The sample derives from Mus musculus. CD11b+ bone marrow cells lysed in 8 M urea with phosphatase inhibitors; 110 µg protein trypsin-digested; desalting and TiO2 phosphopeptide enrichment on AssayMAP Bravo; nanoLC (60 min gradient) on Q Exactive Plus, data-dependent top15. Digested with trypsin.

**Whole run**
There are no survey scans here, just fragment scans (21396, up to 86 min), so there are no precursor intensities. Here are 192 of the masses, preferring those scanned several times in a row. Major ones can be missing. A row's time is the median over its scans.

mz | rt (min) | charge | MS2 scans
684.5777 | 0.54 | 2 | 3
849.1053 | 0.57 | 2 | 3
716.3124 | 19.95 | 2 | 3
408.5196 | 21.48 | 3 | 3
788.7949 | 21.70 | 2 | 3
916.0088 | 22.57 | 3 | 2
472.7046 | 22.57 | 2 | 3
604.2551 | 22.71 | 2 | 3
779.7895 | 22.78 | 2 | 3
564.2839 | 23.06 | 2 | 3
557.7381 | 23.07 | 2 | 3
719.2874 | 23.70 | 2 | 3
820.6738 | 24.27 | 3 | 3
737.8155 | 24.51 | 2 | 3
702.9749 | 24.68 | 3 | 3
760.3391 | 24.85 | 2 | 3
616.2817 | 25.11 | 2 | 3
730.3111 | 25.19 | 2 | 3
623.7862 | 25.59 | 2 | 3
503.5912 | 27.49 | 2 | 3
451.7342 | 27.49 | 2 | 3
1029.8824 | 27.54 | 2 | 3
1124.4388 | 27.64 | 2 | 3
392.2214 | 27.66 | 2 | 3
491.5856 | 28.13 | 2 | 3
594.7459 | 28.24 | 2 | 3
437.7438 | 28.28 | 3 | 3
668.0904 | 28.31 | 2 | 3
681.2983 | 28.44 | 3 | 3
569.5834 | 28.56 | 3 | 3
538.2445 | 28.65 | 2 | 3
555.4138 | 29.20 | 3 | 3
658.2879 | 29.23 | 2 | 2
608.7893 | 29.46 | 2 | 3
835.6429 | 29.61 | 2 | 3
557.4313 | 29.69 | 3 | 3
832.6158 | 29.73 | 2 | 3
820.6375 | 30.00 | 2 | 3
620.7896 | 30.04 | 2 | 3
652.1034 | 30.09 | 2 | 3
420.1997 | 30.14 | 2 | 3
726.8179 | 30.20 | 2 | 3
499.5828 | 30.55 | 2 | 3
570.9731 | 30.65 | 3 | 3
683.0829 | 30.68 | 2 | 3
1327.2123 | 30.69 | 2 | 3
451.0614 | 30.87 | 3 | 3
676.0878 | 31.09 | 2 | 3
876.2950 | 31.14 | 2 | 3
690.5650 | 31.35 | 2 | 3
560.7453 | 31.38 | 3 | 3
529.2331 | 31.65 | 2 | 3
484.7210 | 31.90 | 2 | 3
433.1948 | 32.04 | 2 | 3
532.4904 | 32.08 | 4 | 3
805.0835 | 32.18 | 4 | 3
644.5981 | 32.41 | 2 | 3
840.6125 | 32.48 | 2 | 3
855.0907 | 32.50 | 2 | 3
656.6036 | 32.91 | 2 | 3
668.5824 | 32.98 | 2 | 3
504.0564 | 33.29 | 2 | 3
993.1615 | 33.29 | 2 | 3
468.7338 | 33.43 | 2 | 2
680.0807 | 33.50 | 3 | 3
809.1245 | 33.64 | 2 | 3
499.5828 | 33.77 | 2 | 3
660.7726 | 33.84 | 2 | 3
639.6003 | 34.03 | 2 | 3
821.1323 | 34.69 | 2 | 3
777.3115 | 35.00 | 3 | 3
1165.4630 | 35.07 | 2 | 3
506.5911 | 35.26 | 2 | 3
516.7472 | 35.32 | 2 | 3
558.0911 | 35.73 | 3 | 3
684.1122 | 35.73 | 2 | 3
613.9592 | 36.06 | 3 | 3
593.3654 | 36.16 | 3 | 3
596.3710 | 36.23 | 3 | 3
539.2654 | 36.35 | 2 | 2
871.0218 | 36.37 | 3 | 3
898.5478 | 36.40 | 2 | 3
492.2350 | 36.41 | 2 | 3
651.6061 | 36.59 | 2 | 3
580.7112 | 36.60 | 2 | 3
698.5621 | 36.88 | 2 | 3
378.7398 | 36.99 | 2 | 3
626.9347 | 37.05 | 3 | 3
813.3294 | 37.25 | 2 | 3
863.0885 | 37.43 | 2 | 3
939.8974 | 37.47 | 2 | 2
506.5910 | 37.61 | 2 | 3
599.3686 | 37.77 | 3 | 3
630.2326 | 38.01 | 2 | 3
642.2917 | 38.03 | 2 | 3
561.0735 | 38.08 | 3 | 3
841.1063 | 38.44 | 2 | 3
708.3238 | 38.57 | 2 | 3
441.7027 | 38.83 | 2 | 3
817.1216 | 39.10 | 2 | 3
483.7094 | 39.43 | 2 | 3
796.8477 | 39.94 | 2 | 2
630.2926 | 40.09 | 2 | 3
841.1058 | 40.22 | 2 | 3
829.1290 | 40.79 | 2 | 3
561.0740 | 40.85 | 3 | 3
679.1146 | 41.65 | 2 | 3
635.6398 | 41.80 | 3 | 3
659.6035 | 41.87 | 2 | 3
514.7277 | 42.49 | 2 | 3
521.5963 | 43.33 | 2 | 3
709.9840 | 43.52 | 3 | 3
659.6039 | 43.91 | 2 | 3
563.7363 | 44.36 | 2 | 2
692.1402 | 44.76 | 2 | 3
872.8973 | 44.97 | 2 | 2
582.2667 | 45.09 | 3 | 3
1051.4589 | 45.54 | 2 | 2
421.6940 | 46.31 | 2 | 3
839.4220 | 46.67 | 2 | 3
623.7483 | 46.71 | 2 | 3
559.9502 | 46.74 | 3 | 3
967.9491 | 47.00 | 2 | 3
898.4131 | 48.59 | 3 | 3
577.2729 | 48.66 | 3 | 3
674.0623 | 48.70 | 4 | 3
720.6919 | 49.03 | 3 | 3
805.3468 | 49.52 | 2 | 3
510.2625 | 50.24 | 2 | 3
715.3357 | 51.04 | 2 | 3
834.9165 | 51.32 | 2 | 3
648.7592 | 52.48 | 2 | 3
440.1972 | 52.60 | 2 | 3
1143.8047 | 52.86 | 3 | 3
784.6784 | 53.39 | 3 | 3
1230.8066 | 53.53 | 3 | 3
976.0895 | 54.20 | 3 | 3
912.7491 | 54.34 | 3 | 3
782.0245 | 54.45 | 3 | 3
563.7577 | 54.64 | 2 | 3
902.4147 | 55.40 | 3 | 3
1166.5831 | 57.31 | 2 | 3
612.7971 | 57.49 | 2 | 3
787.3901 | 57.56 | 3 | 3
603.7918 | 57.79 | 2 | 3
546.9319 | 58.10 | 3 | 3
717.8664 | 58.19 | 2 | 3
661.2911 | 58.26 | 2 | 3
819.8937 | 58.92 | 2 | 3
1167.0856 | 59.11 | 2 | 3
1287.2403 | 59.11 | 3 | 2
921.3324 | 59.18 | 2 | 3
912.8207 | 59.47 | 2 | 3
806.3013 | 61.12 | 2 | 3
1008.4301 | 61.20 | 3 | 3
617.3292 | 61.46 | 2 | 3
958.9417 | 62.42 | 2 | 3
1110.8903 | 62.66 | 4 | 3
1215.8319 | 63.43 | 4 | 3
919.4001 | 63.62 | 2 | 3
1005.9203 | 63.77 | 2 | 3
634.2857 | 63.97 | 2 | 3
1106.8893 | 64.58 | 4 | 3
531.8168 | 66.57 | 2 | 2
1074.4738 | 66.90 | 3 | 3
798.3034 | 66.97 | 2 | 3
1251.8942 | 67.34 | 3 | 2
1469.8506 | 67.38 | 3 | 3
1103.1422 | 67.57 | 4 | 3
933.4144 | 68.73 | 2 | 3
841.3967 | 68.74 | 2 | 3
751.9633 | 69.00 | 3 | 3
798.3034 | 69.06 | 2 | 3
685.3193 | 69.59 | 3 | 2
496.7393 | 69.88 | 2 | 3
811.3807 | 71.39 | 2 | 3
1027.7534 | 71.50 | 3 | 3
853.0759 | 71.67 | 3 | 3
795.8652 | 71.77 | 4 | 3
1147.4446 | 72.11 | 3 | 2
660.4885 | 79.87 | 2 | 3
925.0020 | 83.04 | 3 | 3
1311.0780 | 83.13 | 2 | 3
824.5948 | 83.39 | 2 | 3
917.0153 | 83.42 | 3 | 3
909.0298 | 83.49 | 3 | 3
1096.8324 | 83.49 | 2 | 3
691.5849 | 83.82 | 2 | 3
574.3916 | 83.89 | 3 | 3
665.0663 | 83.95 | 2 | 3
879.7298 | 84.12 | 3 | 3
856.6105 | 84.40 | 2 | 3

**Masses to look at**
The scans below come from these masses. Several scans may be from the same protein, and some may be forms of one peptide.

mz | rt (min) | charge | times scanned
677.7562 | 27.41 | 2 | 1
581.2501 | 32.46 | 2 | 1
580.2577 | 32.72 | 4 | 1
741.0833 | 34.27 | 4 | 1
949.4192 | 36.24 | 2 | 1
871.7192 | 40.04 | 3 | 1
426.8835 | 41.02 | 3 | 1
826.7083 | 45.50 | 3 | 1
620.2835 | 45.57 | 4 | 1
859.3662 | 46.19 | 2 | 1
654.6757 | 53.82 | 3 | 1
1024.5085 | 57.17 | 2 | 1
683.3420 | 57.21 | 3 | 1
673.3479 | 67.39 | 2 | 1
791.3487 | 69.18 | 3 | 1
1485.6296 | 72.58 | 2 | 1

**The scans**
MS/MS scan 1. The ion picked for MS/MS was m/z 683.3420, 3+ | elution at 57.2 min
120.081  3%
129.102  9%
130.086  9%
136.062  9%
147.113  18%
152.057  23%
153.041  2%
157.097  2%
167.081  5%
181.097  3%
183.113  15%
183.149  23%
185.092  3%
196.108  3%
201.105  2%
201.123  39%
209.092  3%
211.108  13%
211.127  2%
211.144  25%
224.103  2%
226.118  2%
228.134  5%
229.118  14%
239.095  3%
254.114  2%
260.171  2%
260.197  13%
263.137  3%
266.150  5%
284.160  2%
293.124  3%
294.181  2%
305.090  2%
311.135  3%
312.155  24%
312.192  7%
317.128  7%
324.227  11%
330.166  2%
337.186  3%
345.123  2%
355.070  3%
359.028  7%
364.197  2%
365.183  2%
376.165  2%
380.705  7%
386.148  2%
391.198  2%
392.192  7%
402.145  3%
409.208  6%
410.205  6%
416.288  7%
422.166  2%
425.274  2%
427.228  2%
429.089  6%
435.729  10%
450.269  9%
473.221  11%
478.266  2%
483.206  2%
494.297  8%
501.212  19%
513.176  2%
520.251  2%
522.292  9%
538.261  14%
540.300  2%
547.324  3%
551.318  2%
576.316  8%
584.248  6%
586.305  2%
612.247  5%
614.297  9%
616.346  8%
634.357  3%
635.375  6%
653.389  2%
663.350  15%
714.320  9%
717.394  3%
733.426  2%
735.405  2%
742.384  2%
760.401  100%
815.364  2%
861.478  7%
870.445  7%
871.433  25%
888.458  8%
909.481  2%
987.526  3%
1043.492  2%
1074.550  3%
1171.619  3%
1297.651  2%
Rank 1: EVTPLIGS[+79.9663]PSVQPSC[+57.0215]GVIK
Posterior probability: 99%
Fragment assignments:
ion	m/z
y1-H2O	129.102
y1-NH3	130.086
y1	147.113
internal GV	157.097
internal PS-H2O	167.081
internal PL-CO	183.149
internal PS	185.092
a2	201.123
b2-H2O	211.108
internal PL	211.144
internal QP	226.118
internal VQ	228.134
b2	229.118
y2	260.197
internal PSV-H2O	266.150
internal PSV	284.160
internal TPL-H2O	294.181
internal SC[+57.0215]G	305.090
b3-H2O	312.155
internal TPL	312.192
internal C[+57.0215]GV	317.128
internal PLI	324.227
b3	330.166
internal PSC[+57.0215]	345.123
y7++	380.705
internal PSC[+57.0215]G	402.145
b4-H2O	409.208
y4	416.288
internal TPLI	425.274
y8-H2O++	435.729
internal PSC[+57.0215]GV	501.212
b5-H2O	522.292
b5	540.300
y5	576.316
y11++	586.305
internal PSC[+57.0215]GVI	614.297
b6-H2O	635.375
b6	653.389
y6	663.350
y7-H2O	742.384
y7	760.401
y17-H3PO4++	861.478
y8-H2O	870.445
y8-NH3	871.433
y8	888.458
y9	987.526
b10-H2O	1043.492
y10	1074.550
y11	1171.619
y13-H3PO4	1297.651

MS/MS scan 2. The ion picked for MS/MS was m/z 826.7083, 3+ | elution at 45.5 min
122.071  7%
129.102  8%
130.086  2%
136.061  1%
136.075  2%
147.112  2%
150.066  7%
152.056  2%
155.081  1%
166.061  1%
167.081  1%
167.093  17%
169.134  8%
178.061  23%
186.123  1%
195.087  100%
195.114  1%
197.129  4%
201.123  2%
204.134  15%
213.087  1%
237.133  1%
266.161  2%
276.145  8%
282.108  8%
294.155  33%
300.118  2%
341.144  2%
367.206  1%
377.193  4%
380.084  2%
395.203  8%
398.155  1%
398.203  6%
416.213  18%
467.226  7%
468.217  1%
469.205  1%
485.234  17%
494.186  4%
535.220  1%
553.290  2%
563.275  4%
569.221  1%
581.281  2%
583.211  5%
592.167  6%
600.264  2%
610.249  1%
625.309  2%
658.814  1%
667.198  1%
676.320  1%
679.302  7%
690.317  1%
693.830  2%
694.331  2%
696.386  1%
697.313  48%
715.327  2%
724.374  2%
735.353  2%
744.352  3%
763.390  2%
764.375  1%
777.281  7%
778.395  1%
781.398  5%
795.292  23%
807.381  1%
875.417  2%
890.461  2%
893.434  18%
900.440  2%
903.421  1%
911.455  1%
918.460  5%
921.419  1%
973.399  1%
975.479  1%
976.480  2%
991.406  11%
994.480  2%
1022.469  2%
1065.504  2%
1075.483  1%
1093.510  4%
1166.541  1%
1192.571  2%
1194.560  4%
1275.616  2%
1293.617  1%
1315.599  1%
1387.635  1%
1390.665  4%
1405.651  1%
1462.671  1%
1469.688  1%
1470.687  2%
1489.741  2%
Rank 1: GHVTWSLHGPENATPVPDS[+79.9663]PDGK
Posterior probability: 99%
Fragment assignments:
ion	m/z
y1-H2O	129.102
y1-NH3	130.086
y1	147.112
internal GP	155.081
a2	167.093
internal PV-CO	169.134
y2-H2O	186.123
b2	195.087
internal PV	197.129
internal VT	201.123
y2	204.134
internal PD	213.087
internal HV	237.133
a3	266.161
b3-H2O	276.145
b3	294.155
internal PEN	341.144
a4	367.206
b4-H2O	377.193
internal PDS[+79.9663]	380.084
b4	395.203
y4-H2O	398.203
y4	416.213
y5-H3PO4	485.234
a5	553.290
b5-H2O	563.275
b5	581.281
y5	583.211
internal PDS[+79.9663]PD	592.167
y6-H3PO4	600.264
b13++	693.830
b13++ M+1	694.331
y7-H3PO4	697.313
b14-H2O++	735.353
b14++	744.352
b7-H2O	763.390
y7-H2O	777.281
b7	781.398
y7	795.292
a8	890.461
y9-H3PO4	893.434
b8-H2O	900.440
b8	918.460
y9-H2O	973.399
b9	975.479
b9 M+1	976.480
y9	991.406
y10-H3PO4	994.480
y14-H3PO4	1405.651
y15-H3PO4	1462.671
b14-H2O	1469.688
b14-H2O M+1	1470.687

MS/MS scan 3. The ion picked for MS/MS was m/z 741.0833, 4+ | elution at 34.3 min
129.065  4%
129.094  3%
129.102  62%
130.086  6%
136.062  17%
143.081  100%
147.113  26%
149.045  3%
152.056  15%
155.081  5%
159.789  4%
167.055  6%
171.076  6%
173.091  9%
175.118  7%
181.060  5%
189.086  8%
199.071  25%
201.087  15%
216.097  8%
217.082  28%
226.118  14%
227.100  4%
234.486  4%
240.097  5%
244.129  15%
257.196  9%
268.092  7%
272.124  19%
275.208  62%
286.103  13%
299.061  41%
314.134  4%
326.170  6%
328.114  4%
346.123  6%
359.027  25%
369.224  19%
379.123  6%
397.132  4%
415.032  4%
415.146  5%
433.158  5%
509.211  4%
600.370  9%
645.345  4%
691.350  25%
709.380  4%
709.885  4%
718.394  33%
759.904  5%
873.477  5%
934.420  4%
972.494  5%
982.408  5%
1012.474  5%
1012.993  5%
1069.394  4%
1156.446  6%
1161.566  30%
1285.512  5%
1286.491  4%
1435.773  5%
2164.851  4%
Rank 1: AAESSEESQSNSHT[+79.9663]PPRPDC[+57.0215]LPLDKK picked at isotope +1
Posterior probability: 80%
Other candidates: AAESSEESQSNS[+79.9663]HTPPRPDC[+57.0215]LPLDKK picked at isotope +1 (5%); something unlisted (15%)
Fragment assignments (first sequence):
ion	m/z
y1-H2O	129.102
y1-NH3	130.086
b2	143.081
y1	147.113
a3	244.129
y2-H2O	257.196
b3	272.124
y2	275.208
internal PLD	326.170
internal SEE-H2O	328.114
internal SEE	346.123
internal ESSE	433.158
y5	600.370
y12-H2O++	709.380
y12-H2O++ M+1	709.885
y12++	718.394
y13-H3PO4++	759.904
y7	873.477
y17-H3PO4++	972.494
y17-H2O++	1012.474
y12	1435.773

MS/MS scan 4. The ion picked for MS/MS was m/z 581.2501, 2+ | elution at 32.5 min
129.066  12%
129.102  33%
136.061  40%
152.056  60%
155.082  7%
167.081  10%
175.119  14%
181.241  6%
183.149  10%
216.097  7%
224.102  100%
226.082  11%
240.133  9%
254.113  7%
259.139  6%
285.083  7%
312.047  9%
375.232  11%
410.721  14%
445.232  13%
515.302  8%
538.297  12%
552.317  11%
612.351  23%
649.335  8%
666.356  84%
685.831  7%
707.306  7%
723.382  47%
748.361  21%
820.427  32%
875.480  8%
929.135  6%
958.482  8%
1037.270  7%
Rank 1: SSS[+79.9663]PGGAYVTR
Posterior probability: 90%
Other candidates: SS[+79.9663]SPGGAYVTR (5%)
Fragment assignments (first sequence):
ion	m/z
y1	175.119
y2-NH3	259.139
y3	375.232
y8++	410.721
y9-H3PO4++	445.232
y4	538.297
y6-NH3	649.335
y6	666.356
y7	723.382
y8	820.427

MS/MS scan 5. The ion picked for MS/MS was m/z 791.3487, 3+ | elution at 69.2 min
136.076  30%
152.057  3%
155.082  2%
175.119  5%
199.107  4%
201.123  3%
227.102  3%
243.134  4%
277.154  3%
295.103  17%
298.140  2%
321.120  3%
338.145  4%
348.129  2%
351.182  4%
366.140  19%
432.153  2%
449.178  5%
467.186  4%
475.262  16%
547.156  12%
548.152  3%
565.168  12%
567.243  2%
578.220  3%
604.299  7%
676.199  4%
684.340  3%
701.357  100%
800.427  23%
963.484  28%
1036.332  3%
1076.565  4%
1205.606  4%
Rank 1: [-17.0265]-QNS[+79.9663]ATESADSIEIYVPEAQTR
Posterior probability: 98%
Fragment assignments:
ion	m/z
imm(Y)	136.076
y1	175.119
internal PE-CO	199.107
internal SI	201.123
internal PE	227.102
internal IE	243.134
internal IY	277.154
b3-H3PO4	295.103
internal PEA	298.140
y6++	351.182
b4-H3PO4	366.140
b5-H3PO4	467.186
y4	475.262
b5-H2O	547.156
b5	565.168
y5	604.299
b6-H2O	676.199
y6-NH3	684.340
y6	701.357
y7	800.427
y8	963.484
b10-H2O	1036.332
y9	1076.565
y10	1205.606

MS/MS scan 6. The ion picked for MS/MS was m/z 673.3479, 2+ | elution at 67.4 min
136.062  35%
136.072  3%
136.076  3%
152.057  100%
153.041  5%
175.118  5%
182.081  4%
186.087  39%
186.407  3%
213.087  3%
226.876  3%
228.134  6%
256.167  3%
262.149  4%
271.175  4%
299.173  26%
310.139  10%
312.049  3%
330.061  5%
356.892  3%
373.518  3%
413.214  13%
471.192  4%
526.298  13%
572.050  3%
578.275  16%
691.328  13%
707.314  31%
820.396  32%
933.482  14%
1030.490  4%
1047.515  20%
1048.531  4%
Rank 1: [+43.0058]-AALNLLEC[+57.0215]GVSR
Posterior probability: 90%
Fragment assignments:
ion	m/z
y1	175.118
b2	186.087
internal LN	228.134
y2	262.149
a3	271.175
b3	299.173
b4	413.214
b5	526.298
y5	578.275
y6	707.314
y7	820.396
y8	933.482
y9-NH3	1030.490
y9	1047.515

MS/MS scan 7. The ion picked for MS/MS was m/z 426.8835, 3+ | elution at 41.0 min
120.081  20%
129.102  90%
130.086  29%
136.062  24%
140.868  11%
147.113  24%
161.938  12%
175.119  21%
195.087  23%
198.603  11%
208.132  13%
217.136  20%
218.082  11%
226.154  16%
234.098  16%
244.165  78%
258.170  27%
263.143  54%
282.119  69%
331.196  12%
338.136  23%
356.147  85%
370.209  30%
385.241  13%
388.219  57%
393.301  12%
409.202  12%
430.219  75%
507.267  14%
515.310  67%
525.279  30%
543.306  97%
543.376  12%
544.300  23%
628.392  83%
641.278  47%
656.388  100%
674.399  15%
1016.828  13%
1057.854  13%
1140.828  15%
Rank 1: RFS[+79.9663]GLLHGSPK
Posterior probability: 99%
Fragment assignments:
ion	m/z
imm(F)	120.081
y1-H2O	129.102
y1-NH3	130.086
y1	147.113
internal HG	195.087
y2-H2O	226.154
y2	244.165
y5++	263.143
internal HGS	282.119
y3	331.196
y4-H2O	370.209
y4	388.219
b4-H3PO4	430.219
y5-H2O	507.267
y5	525.279
b5-H3PO4	543.306
b5	641.278
b6-H3PO4	656.388

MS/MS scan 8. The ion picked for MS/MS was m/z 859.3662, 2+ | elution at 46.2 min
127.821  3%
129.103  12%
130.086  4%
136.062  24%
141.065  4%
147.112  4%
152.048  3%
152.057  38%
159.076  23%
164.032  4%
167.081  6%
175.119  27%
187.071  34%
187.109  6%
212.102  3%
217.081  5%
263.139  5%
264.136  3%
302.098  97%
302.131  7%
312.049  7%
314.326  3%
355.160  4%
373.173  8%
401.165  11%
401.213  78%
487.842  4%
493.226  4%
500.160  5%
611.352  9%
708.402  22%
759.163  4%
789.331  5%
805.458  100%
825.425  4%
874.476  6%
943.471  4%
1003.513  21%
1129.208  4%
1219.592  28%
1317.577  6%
Rank 1: DADVSEES[+79.9663]PPPLPER
Posterior probability: 98%
Fragment assignments:
ion	m/z
a2	159.076
y1	175.119
b2	187.071
internal VS	187.109
internal SE	217.081
b3	302.098
a4	373.173
b4	401.165
y3	401.213
y5	611.352
y6	708.402
y7	805.458
y8-H3PO4	874.476
y9-H3PO4	1003.513
y11-H3PO4	1219.592
y11	1317.577

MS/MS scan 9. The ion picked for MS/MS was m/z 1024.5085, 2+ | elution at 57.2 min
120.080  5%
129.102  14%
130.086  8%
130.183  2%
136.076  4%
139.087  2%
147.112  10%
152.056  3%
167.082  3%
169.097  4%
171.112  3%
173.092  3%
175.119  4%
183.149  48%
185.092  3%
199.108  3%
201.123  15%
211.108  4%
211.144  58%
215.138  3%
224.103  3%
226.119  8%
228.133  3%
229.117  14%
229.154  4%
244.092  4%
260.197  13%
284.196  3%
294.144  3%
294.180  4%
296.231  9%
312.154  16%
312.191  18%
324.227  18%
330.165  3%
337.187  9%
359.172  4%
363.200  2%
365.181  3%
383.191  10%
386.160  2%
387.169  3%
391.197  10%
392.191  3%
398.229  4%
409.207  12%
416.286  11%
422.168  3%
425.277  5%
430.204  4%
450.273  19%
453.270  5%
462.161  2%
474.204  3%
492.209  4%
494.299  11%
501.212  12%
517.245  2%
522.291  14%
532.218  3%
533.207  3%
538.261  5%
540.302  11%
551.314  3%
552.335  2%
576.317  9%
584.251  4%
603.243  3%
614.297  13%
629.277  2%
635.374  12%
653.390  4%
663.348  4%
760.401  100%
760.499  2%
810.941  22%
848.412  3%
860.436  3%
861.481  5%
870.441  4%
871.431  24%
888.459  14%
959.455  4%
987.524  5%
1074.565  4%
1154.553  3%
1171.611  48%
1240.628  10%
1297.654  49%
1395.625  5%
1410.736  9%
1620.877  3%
The same neutral mass as scan 1, in a different charge state and at about the same time. Shared peaks include that scan's y4, y5, y6, y7, y8, y9, y10 and y11.
Rank 1: EVTPLIGS[+79.9663]PSVQPSC[+57.0215]GVIK
Posterior probability: 99%
Fragment assignments:
ion	m/z
y1-H2O	129.102
y1-NH3	130.086
y1	147.112
internal PS-H2O	167.082
internal IG	171.112
internal PL-CO	183.149
internal PS	185.092
internal TP	199.108
a2	201.123
b2-H2O	211.108
internal PL	211.144
internal QP	226.119
internal VQ	228.133
b2	229.117
y2	260.197
internal LIG	284.196
internal TPL-H2O	294.180
b3-H2O	312.154
internal TPL	312.191
internal PLI	324.227
b3	330.165
b4-H2O	409.207
y4	416.286
internal TPLI	425.277
internal PSC[+57.0215]GV	501.212
b5-H2O	522.291
b5	540.302
y5	576.317
internal PSC[+57.0215]GVI	614.297
b6-H2O	635.374
b6	653.390
y6	663.348
y7	760.401
y16-H3PO4++	810.941
y8-H2O	870.441
y8-NH3	871.431
y8	888.459
y9	987.524
y10	1074.565
y11	1171.611
y12-H3PO4	1240.628
y13-H3PO4	1297.654
y13	1395.625
y14-H3PO4	1410.736
y16-H3PO4	1620.877

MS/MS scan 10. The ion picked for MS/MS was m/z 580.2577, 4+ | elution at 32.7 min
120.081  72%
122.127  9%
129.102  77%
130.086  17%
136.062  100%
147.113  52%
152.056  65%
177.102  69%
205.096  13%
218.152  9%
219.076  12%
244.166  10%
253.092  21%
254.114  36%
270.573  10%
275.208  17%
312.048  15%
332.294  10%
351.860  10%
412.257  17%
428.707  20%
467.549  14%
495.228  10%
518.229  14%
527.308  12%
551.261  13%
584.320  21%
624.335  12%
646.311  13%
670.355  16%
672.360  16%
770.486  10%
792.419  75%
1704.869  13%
Rank 1: HDAGGIHTEASADS[+79.9663]PPAFSDKK
Posterior probability: 75%
Other candidates: HDAGGIHTEAS[+79.9663]ADSPPAFSDKK (10%)
Fragment assignments (first sequence):
ion	m/z
imm(F)	120.081
y1-H2O	129.102
y1-NH3	130.086
y1	147.113
b2	253.092
y2	275.208
y13+++	467.549
b10++	495.228
internal PAFSD	518.229
b6	551.261
y5	624.335
y7	792.419

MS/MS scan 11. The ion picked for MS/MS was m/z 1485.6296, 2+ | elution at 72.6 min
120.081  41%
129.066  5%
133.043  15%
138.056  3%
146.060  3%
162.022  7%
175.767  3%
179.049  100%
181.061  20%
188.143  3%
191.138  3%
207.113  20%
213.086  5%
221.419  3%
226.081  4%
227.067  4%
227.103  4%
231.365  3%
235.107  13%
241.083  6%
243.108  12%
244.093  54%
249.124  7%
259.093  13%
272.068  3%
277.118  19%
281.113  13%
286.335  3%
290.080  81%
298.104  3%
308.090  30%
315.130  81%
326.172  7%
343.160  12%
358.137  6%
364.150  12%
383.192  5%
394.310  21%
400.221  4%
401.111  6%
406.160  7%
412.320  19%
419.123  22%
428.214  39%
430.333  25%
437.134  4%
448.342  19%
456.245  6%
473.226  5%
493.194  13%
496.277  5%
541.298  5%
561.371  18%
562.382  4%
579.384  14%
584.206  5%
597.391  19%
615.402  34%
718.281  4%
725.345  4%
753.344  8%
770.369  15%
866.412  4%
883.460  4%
Rank 1: NEALINDIMEDLDTNQDNQLSFEEC[+57.0215]
Posterior probability: 90%
Fragment assignments:
ion	m/z
imm(F)	120.081
imm(C(cam))	133.043
y1	179.049
internal SF-CO	207.113
b2-H2O	226.081
b2-NH3	227.067
internal SF	235.107
internal EE-H2O	241.083
internal NQ	243.108
b2	244.093
internal FE-CO	249.124
internal EE	259.093
internal FE	277.118
y2-H2O	290.080
b3-NH3	298.104
y2	308.090
b3	315.130
internal IND	343.160
internal NQD	358.137
internal SFE	364.150
a4	400.221
internal FEE	406.160
y3-H2O	419.123
b4	428.214
y3	437.134
internal LIND	456.245
internal SFEE	493.194
b5	541.298
y4	584.206
b7-NH3	753.344
b7	770.369
b8	883.460

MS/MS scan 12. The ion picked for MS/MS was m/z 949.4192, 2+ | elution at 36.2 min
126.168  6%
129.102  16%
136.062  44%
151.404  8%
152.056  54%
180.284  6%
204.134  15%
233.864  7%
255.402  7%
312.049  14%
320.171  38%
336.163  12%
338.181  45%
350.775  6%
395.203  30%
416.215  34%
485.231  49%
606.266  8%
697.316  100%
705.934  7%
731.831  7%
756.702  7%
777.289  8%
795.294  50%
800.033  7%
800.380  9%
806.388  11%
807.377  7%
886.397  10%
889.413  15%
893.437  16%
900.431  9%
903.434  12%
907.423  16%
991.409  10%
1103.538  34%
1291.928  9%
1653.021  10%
Relative to scan 2, this peptide measures about 580.28 Da lighter. Shared peaks include scan 2's y2, y4, y7 and y9. Moved by the same mass: that scan's b8 to 338.181 (b3 here), b9 to 395.203 (b4 here).
Rank 1: SLHGPENATPVPDS[+79.9663]PDGK
Posterior probability: 99%
Fragment assignments:
ion	m/z
y1-H2O	129.102
y2	204.134
b3-H2O	320.171
b3	338.181
b4	395.203
y4	416.215
y5-H3PO4	485.231
y7-H3PO4	697.316
y7	795.294
y16-H3PO4++	800.380
b9-H2O	889.413
y9-H3PO4	893.437
precursor-H3PO4++	900.431
b9	907.423
y9	991.409
b11	1103.538

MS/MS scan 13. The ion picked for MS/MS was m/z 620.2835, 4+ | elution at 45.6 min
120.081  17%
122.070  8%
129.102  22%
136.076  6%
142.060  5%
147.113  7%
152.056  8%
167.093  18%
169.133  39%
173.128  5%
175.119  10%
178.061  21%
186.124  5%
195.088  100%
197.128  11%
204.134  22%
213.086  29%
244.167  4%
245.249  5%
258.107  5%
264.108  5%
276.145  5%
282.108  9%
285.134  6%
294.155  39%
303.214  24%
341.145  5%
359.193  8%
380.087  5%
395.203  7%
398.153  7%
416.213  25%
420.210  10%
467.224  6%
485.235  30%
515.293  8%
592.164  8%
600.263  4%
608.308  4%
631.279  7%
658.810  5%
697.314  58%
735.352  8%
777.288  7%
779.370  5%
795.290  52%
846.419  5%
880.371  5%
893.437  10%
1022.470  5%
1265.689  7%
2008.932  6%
Same neutral mass as scan 2, at another charge and at about the same time. Recurring here: that scan's b2, b3, b4, y1, y2, y4 and y7.
Rank 1: GHVTWSLHGPENATPVPDS[+79.9663]PDGK
Posterior probability: 90%
Fragment assignments:
ion	m/z
y1-H2O	129.102
y1	147.113
a2	167.093
internal PV-CO	169.133
y2-H2O	186.124
b2	195.088
internal PV	197.128
y2	204.134
internal PD	213.086
b3-H2O	276.145
b3	294.155
internal PEN	341.145
internal PDS[+79.9663]	380.087
b4	395.203
y7++	398.153
y4	416.213
y5-H3PO4	485.235
internal PDS[+79.9663]PD	592.164
y6-H3PO4	600.263
y7-H3PO4	697.314
b14-H2O++	735.352
y7	795.290
y9-H3PO4	893.437

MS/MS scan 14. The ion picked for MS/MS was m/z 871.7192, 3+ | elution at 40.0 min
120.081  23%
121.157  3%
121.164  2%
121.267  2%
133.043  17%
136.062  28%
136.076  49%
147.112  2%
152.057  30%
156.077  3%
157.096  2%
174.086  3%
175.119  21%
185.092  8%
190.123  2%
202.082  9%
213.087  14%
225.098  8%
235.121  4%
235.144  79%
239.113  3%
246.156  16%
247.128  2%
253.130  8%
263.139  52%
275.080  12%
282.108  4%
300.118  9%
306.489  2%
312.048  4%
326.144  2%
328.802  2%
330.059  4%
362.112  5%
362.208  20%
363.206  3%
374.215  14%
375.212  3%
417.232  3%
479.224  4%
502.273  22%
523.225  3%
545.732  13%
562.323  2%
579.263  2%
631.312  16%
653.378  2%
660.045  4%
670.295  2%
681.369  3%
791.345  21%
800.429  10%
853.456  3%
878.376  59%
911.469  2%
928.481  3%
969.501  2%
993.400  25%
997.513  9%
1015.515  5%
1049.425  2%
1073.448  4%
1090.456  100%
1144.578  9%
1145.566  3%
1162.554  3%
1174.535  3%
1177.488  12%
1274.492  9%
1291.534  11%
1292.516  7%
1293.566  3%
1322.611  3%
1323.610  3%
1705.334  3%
Rank 1: YVVISHTAGSFC[+57.0215]NSPDSC[+57.0215]EQQAR
Posterior probability: 99%
Fragment assignments:
ion	m/z
imm(F)	120.081
imm(C(cam))	133.043
imm(Y)	136.076
internal SP-CO	157.096
internal NS-CO	174.086
y1	175.119
internal SP	185.092
internal NS	202.082
internal PD	213.087
internal SH	225.098
a2	235.144
internal HT	239.113
y2	246.156
b2	263.139
internal C[+57.0215]N	275.080
internal SPD-H2O	282.108
internal SPD	300.118
internal SHT	326.144
internal C[+57.0215]NS	362.112
b3	362.208
y3	374.215
y4	502.273
y9++	545.732
b5	562.323
y5	631.312
b6-H2O	681.369
y6	791.345
b7	800.429
b8-H2O	853.456
y7	878.376
b9	928.481
y8	993.400
b10-H2O	997.513
b10	1015.515
y9	1090.456
b11-H2O	1144.578
y10	1177.488
y11	1291.534
b12	1322.611
b12 M+1	1323.610

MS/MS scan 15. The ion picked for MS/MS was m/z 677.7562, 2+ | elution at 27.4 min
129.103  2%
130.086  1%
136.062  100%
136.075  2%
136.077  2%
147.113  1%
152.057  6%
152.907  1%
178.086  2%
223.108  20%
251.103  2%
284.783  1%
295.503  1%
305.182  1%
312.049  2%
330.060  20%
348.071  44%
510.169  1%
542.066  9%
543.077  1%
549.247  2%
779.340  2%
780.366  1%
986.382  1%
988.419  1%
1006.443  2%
Rank 1: SYS[+79.9663]SATEEDSAK
Posterior probability: 50%
Other candidates: SYSS[+79.9663]ATEEDSAK (35%); something unlisted (15%)
Fragment assignments (first sequence):
ion	m/z
y1-H2O	129.103
y1-NH3	130.086
imm(Y)	136.077
y1	147.113
a2	223.108
b2	251.103
y3	305.182
y5	549.247
y7	779.340
y10-H3PO4	1006.443

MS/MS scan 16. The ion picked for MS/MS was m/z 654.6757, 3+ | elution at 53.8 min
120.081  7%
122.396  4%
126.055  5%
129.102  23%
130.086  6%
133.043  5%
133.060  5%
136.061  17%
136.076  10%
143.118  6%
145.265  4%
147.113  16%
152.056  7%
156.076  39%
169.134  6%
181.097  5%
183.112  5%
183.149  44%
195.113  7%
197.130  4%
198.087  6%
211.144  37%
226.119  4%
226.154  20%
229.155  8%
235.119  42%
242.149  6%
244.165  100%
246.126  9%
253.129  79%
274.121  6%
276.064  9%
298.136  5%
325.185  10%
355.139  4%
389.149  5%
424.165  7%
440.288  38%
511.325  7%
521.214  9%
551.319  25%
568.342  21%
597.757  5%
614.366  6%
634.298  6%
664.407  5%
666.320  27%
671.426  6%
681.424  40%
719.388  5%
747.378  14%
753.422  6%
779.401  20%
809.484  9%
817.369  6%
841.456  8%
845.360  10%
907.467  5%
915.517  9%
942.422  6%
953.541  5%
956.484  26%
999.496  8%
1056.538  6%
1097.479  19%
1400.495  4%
Rank 1: KLSS[+79.9663]IGIQVDC[+57.0215]IQPVPK
Posterior probability: 60%
Other candidates: KLS[+79.9663]SIGIQVDC[+57.0215]IQPVPK (40%)
Fragment assignments (first sequence):
ion	m/z
y1-H2O	129.102
y1-NH3	130.086
imm(C(cam))	133.043
y1	147.113
y2-H2O	226.154
y2	244.165
internal QPV	325.185
internal DC[+57.0215]I	389.149
y4	440.288
b5-H3PO4	511.325
y5-NH3	551.319
y5	568.342
y6-NH3	664.407
b6	666.320
y6	681.424
b7	779.401
b8-H3PO4	809.484
y7	841.456
b8	907.467
y8	956.484

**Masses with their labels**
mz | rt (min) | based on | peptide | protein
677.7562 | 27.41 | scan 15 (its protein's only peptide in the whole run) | SYS[+79.9663]SATEEDSAK (site uncertain) | Srek1ip1 (rests on one peptide)
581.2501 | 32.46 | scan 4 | SSS[+79.9663]PGGAYVTR (site uncertain) | Vim
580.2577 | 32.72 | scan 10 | HDAGGIHTEASADS[+79.9663]PPAFSDKK (site uncertain) | Ptpn12
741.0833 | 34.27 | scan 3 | AAESSEESQSNSHT[+79.9663]PPRPDC[+57.0215]LPLDKK picked at isotope +1 (site uncertain) | Ptpn12
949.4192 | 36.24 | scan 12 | SLHGPENATPVPDS[+79.9663]PDGK | Ptpn12
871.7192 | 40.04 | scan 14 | YVVISHTAGSFC[+57.0215]NSPDSC[+57.0215]EQQAR | Pglyrp1
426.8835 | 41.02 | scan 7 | RFS[+79.9663]GLLHGSPK | Pstpip1
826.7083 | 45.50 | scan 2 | GHVTWSLHGPENATPVPDS[+79.9663]PDGK | Ptpn12
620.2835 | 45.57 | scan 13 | GHVTWSLHGPENATPVPDS[+79.9663]PDGK | Ptpn12
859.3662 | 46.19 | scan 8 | DADVSEES[+79.9663]PPPLPER | Ptpn12
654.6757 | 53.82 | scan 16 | KLSS[+79.9663]IGIQVDC[+57.0215]IQPVPK (site uncertain) | Dlgap4
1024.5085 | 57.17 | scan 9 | EVTPLIGS[+79.9663]PSVQPSC[+57.0215]GVIK | Pstpip1
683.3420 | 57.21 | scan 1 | EVTPLIGS[+79.9663]PSVQPSC[+57.0215]GVIK | Pstpip1
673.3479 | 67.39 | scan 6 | [+43.0058]-AALNLLEC[+57.0215]GVSR | Pglyrp1
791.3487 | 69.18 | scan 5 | [-17.0265]-QNS[+79.9663]ATESADSIEIYVPEAQTR | Dlgap4
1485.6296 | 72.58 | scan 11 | NEALINDIMEDLDTNQDNQLSFEEC[+57.0215] | S100a9

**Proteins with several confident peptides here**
- Scans 1, 7 and 9: 2 peptides of Proline-serine-threonine phosphatase-interacting protein 1 (Pstpip1, A0A0R4J0P5). These scans cover residues 291-320 of its 415 residues.
- Scans 2, 3, 8, 10, 12 and 13: 5 peptides of Tyrosine-protein phosphatase non-receptor type 12 (Ptpn12, P35831). These scans cover residues 506-554, 666-680 and 721-742 of its 775 residues.
- Scans 5 and 16: 2 peptides of Disks large-associated protein 4 (Dlgap4, B1AZP2). These scans cover residues 663-679 and 971-991 of its 992 residues.
- Scans 6 and 14: 2 peptides of Peptidoglycan recognition protein 1 (Pglyrp1, O88593). These scans cover residues 43-65 and 134-145 of its 182 residues.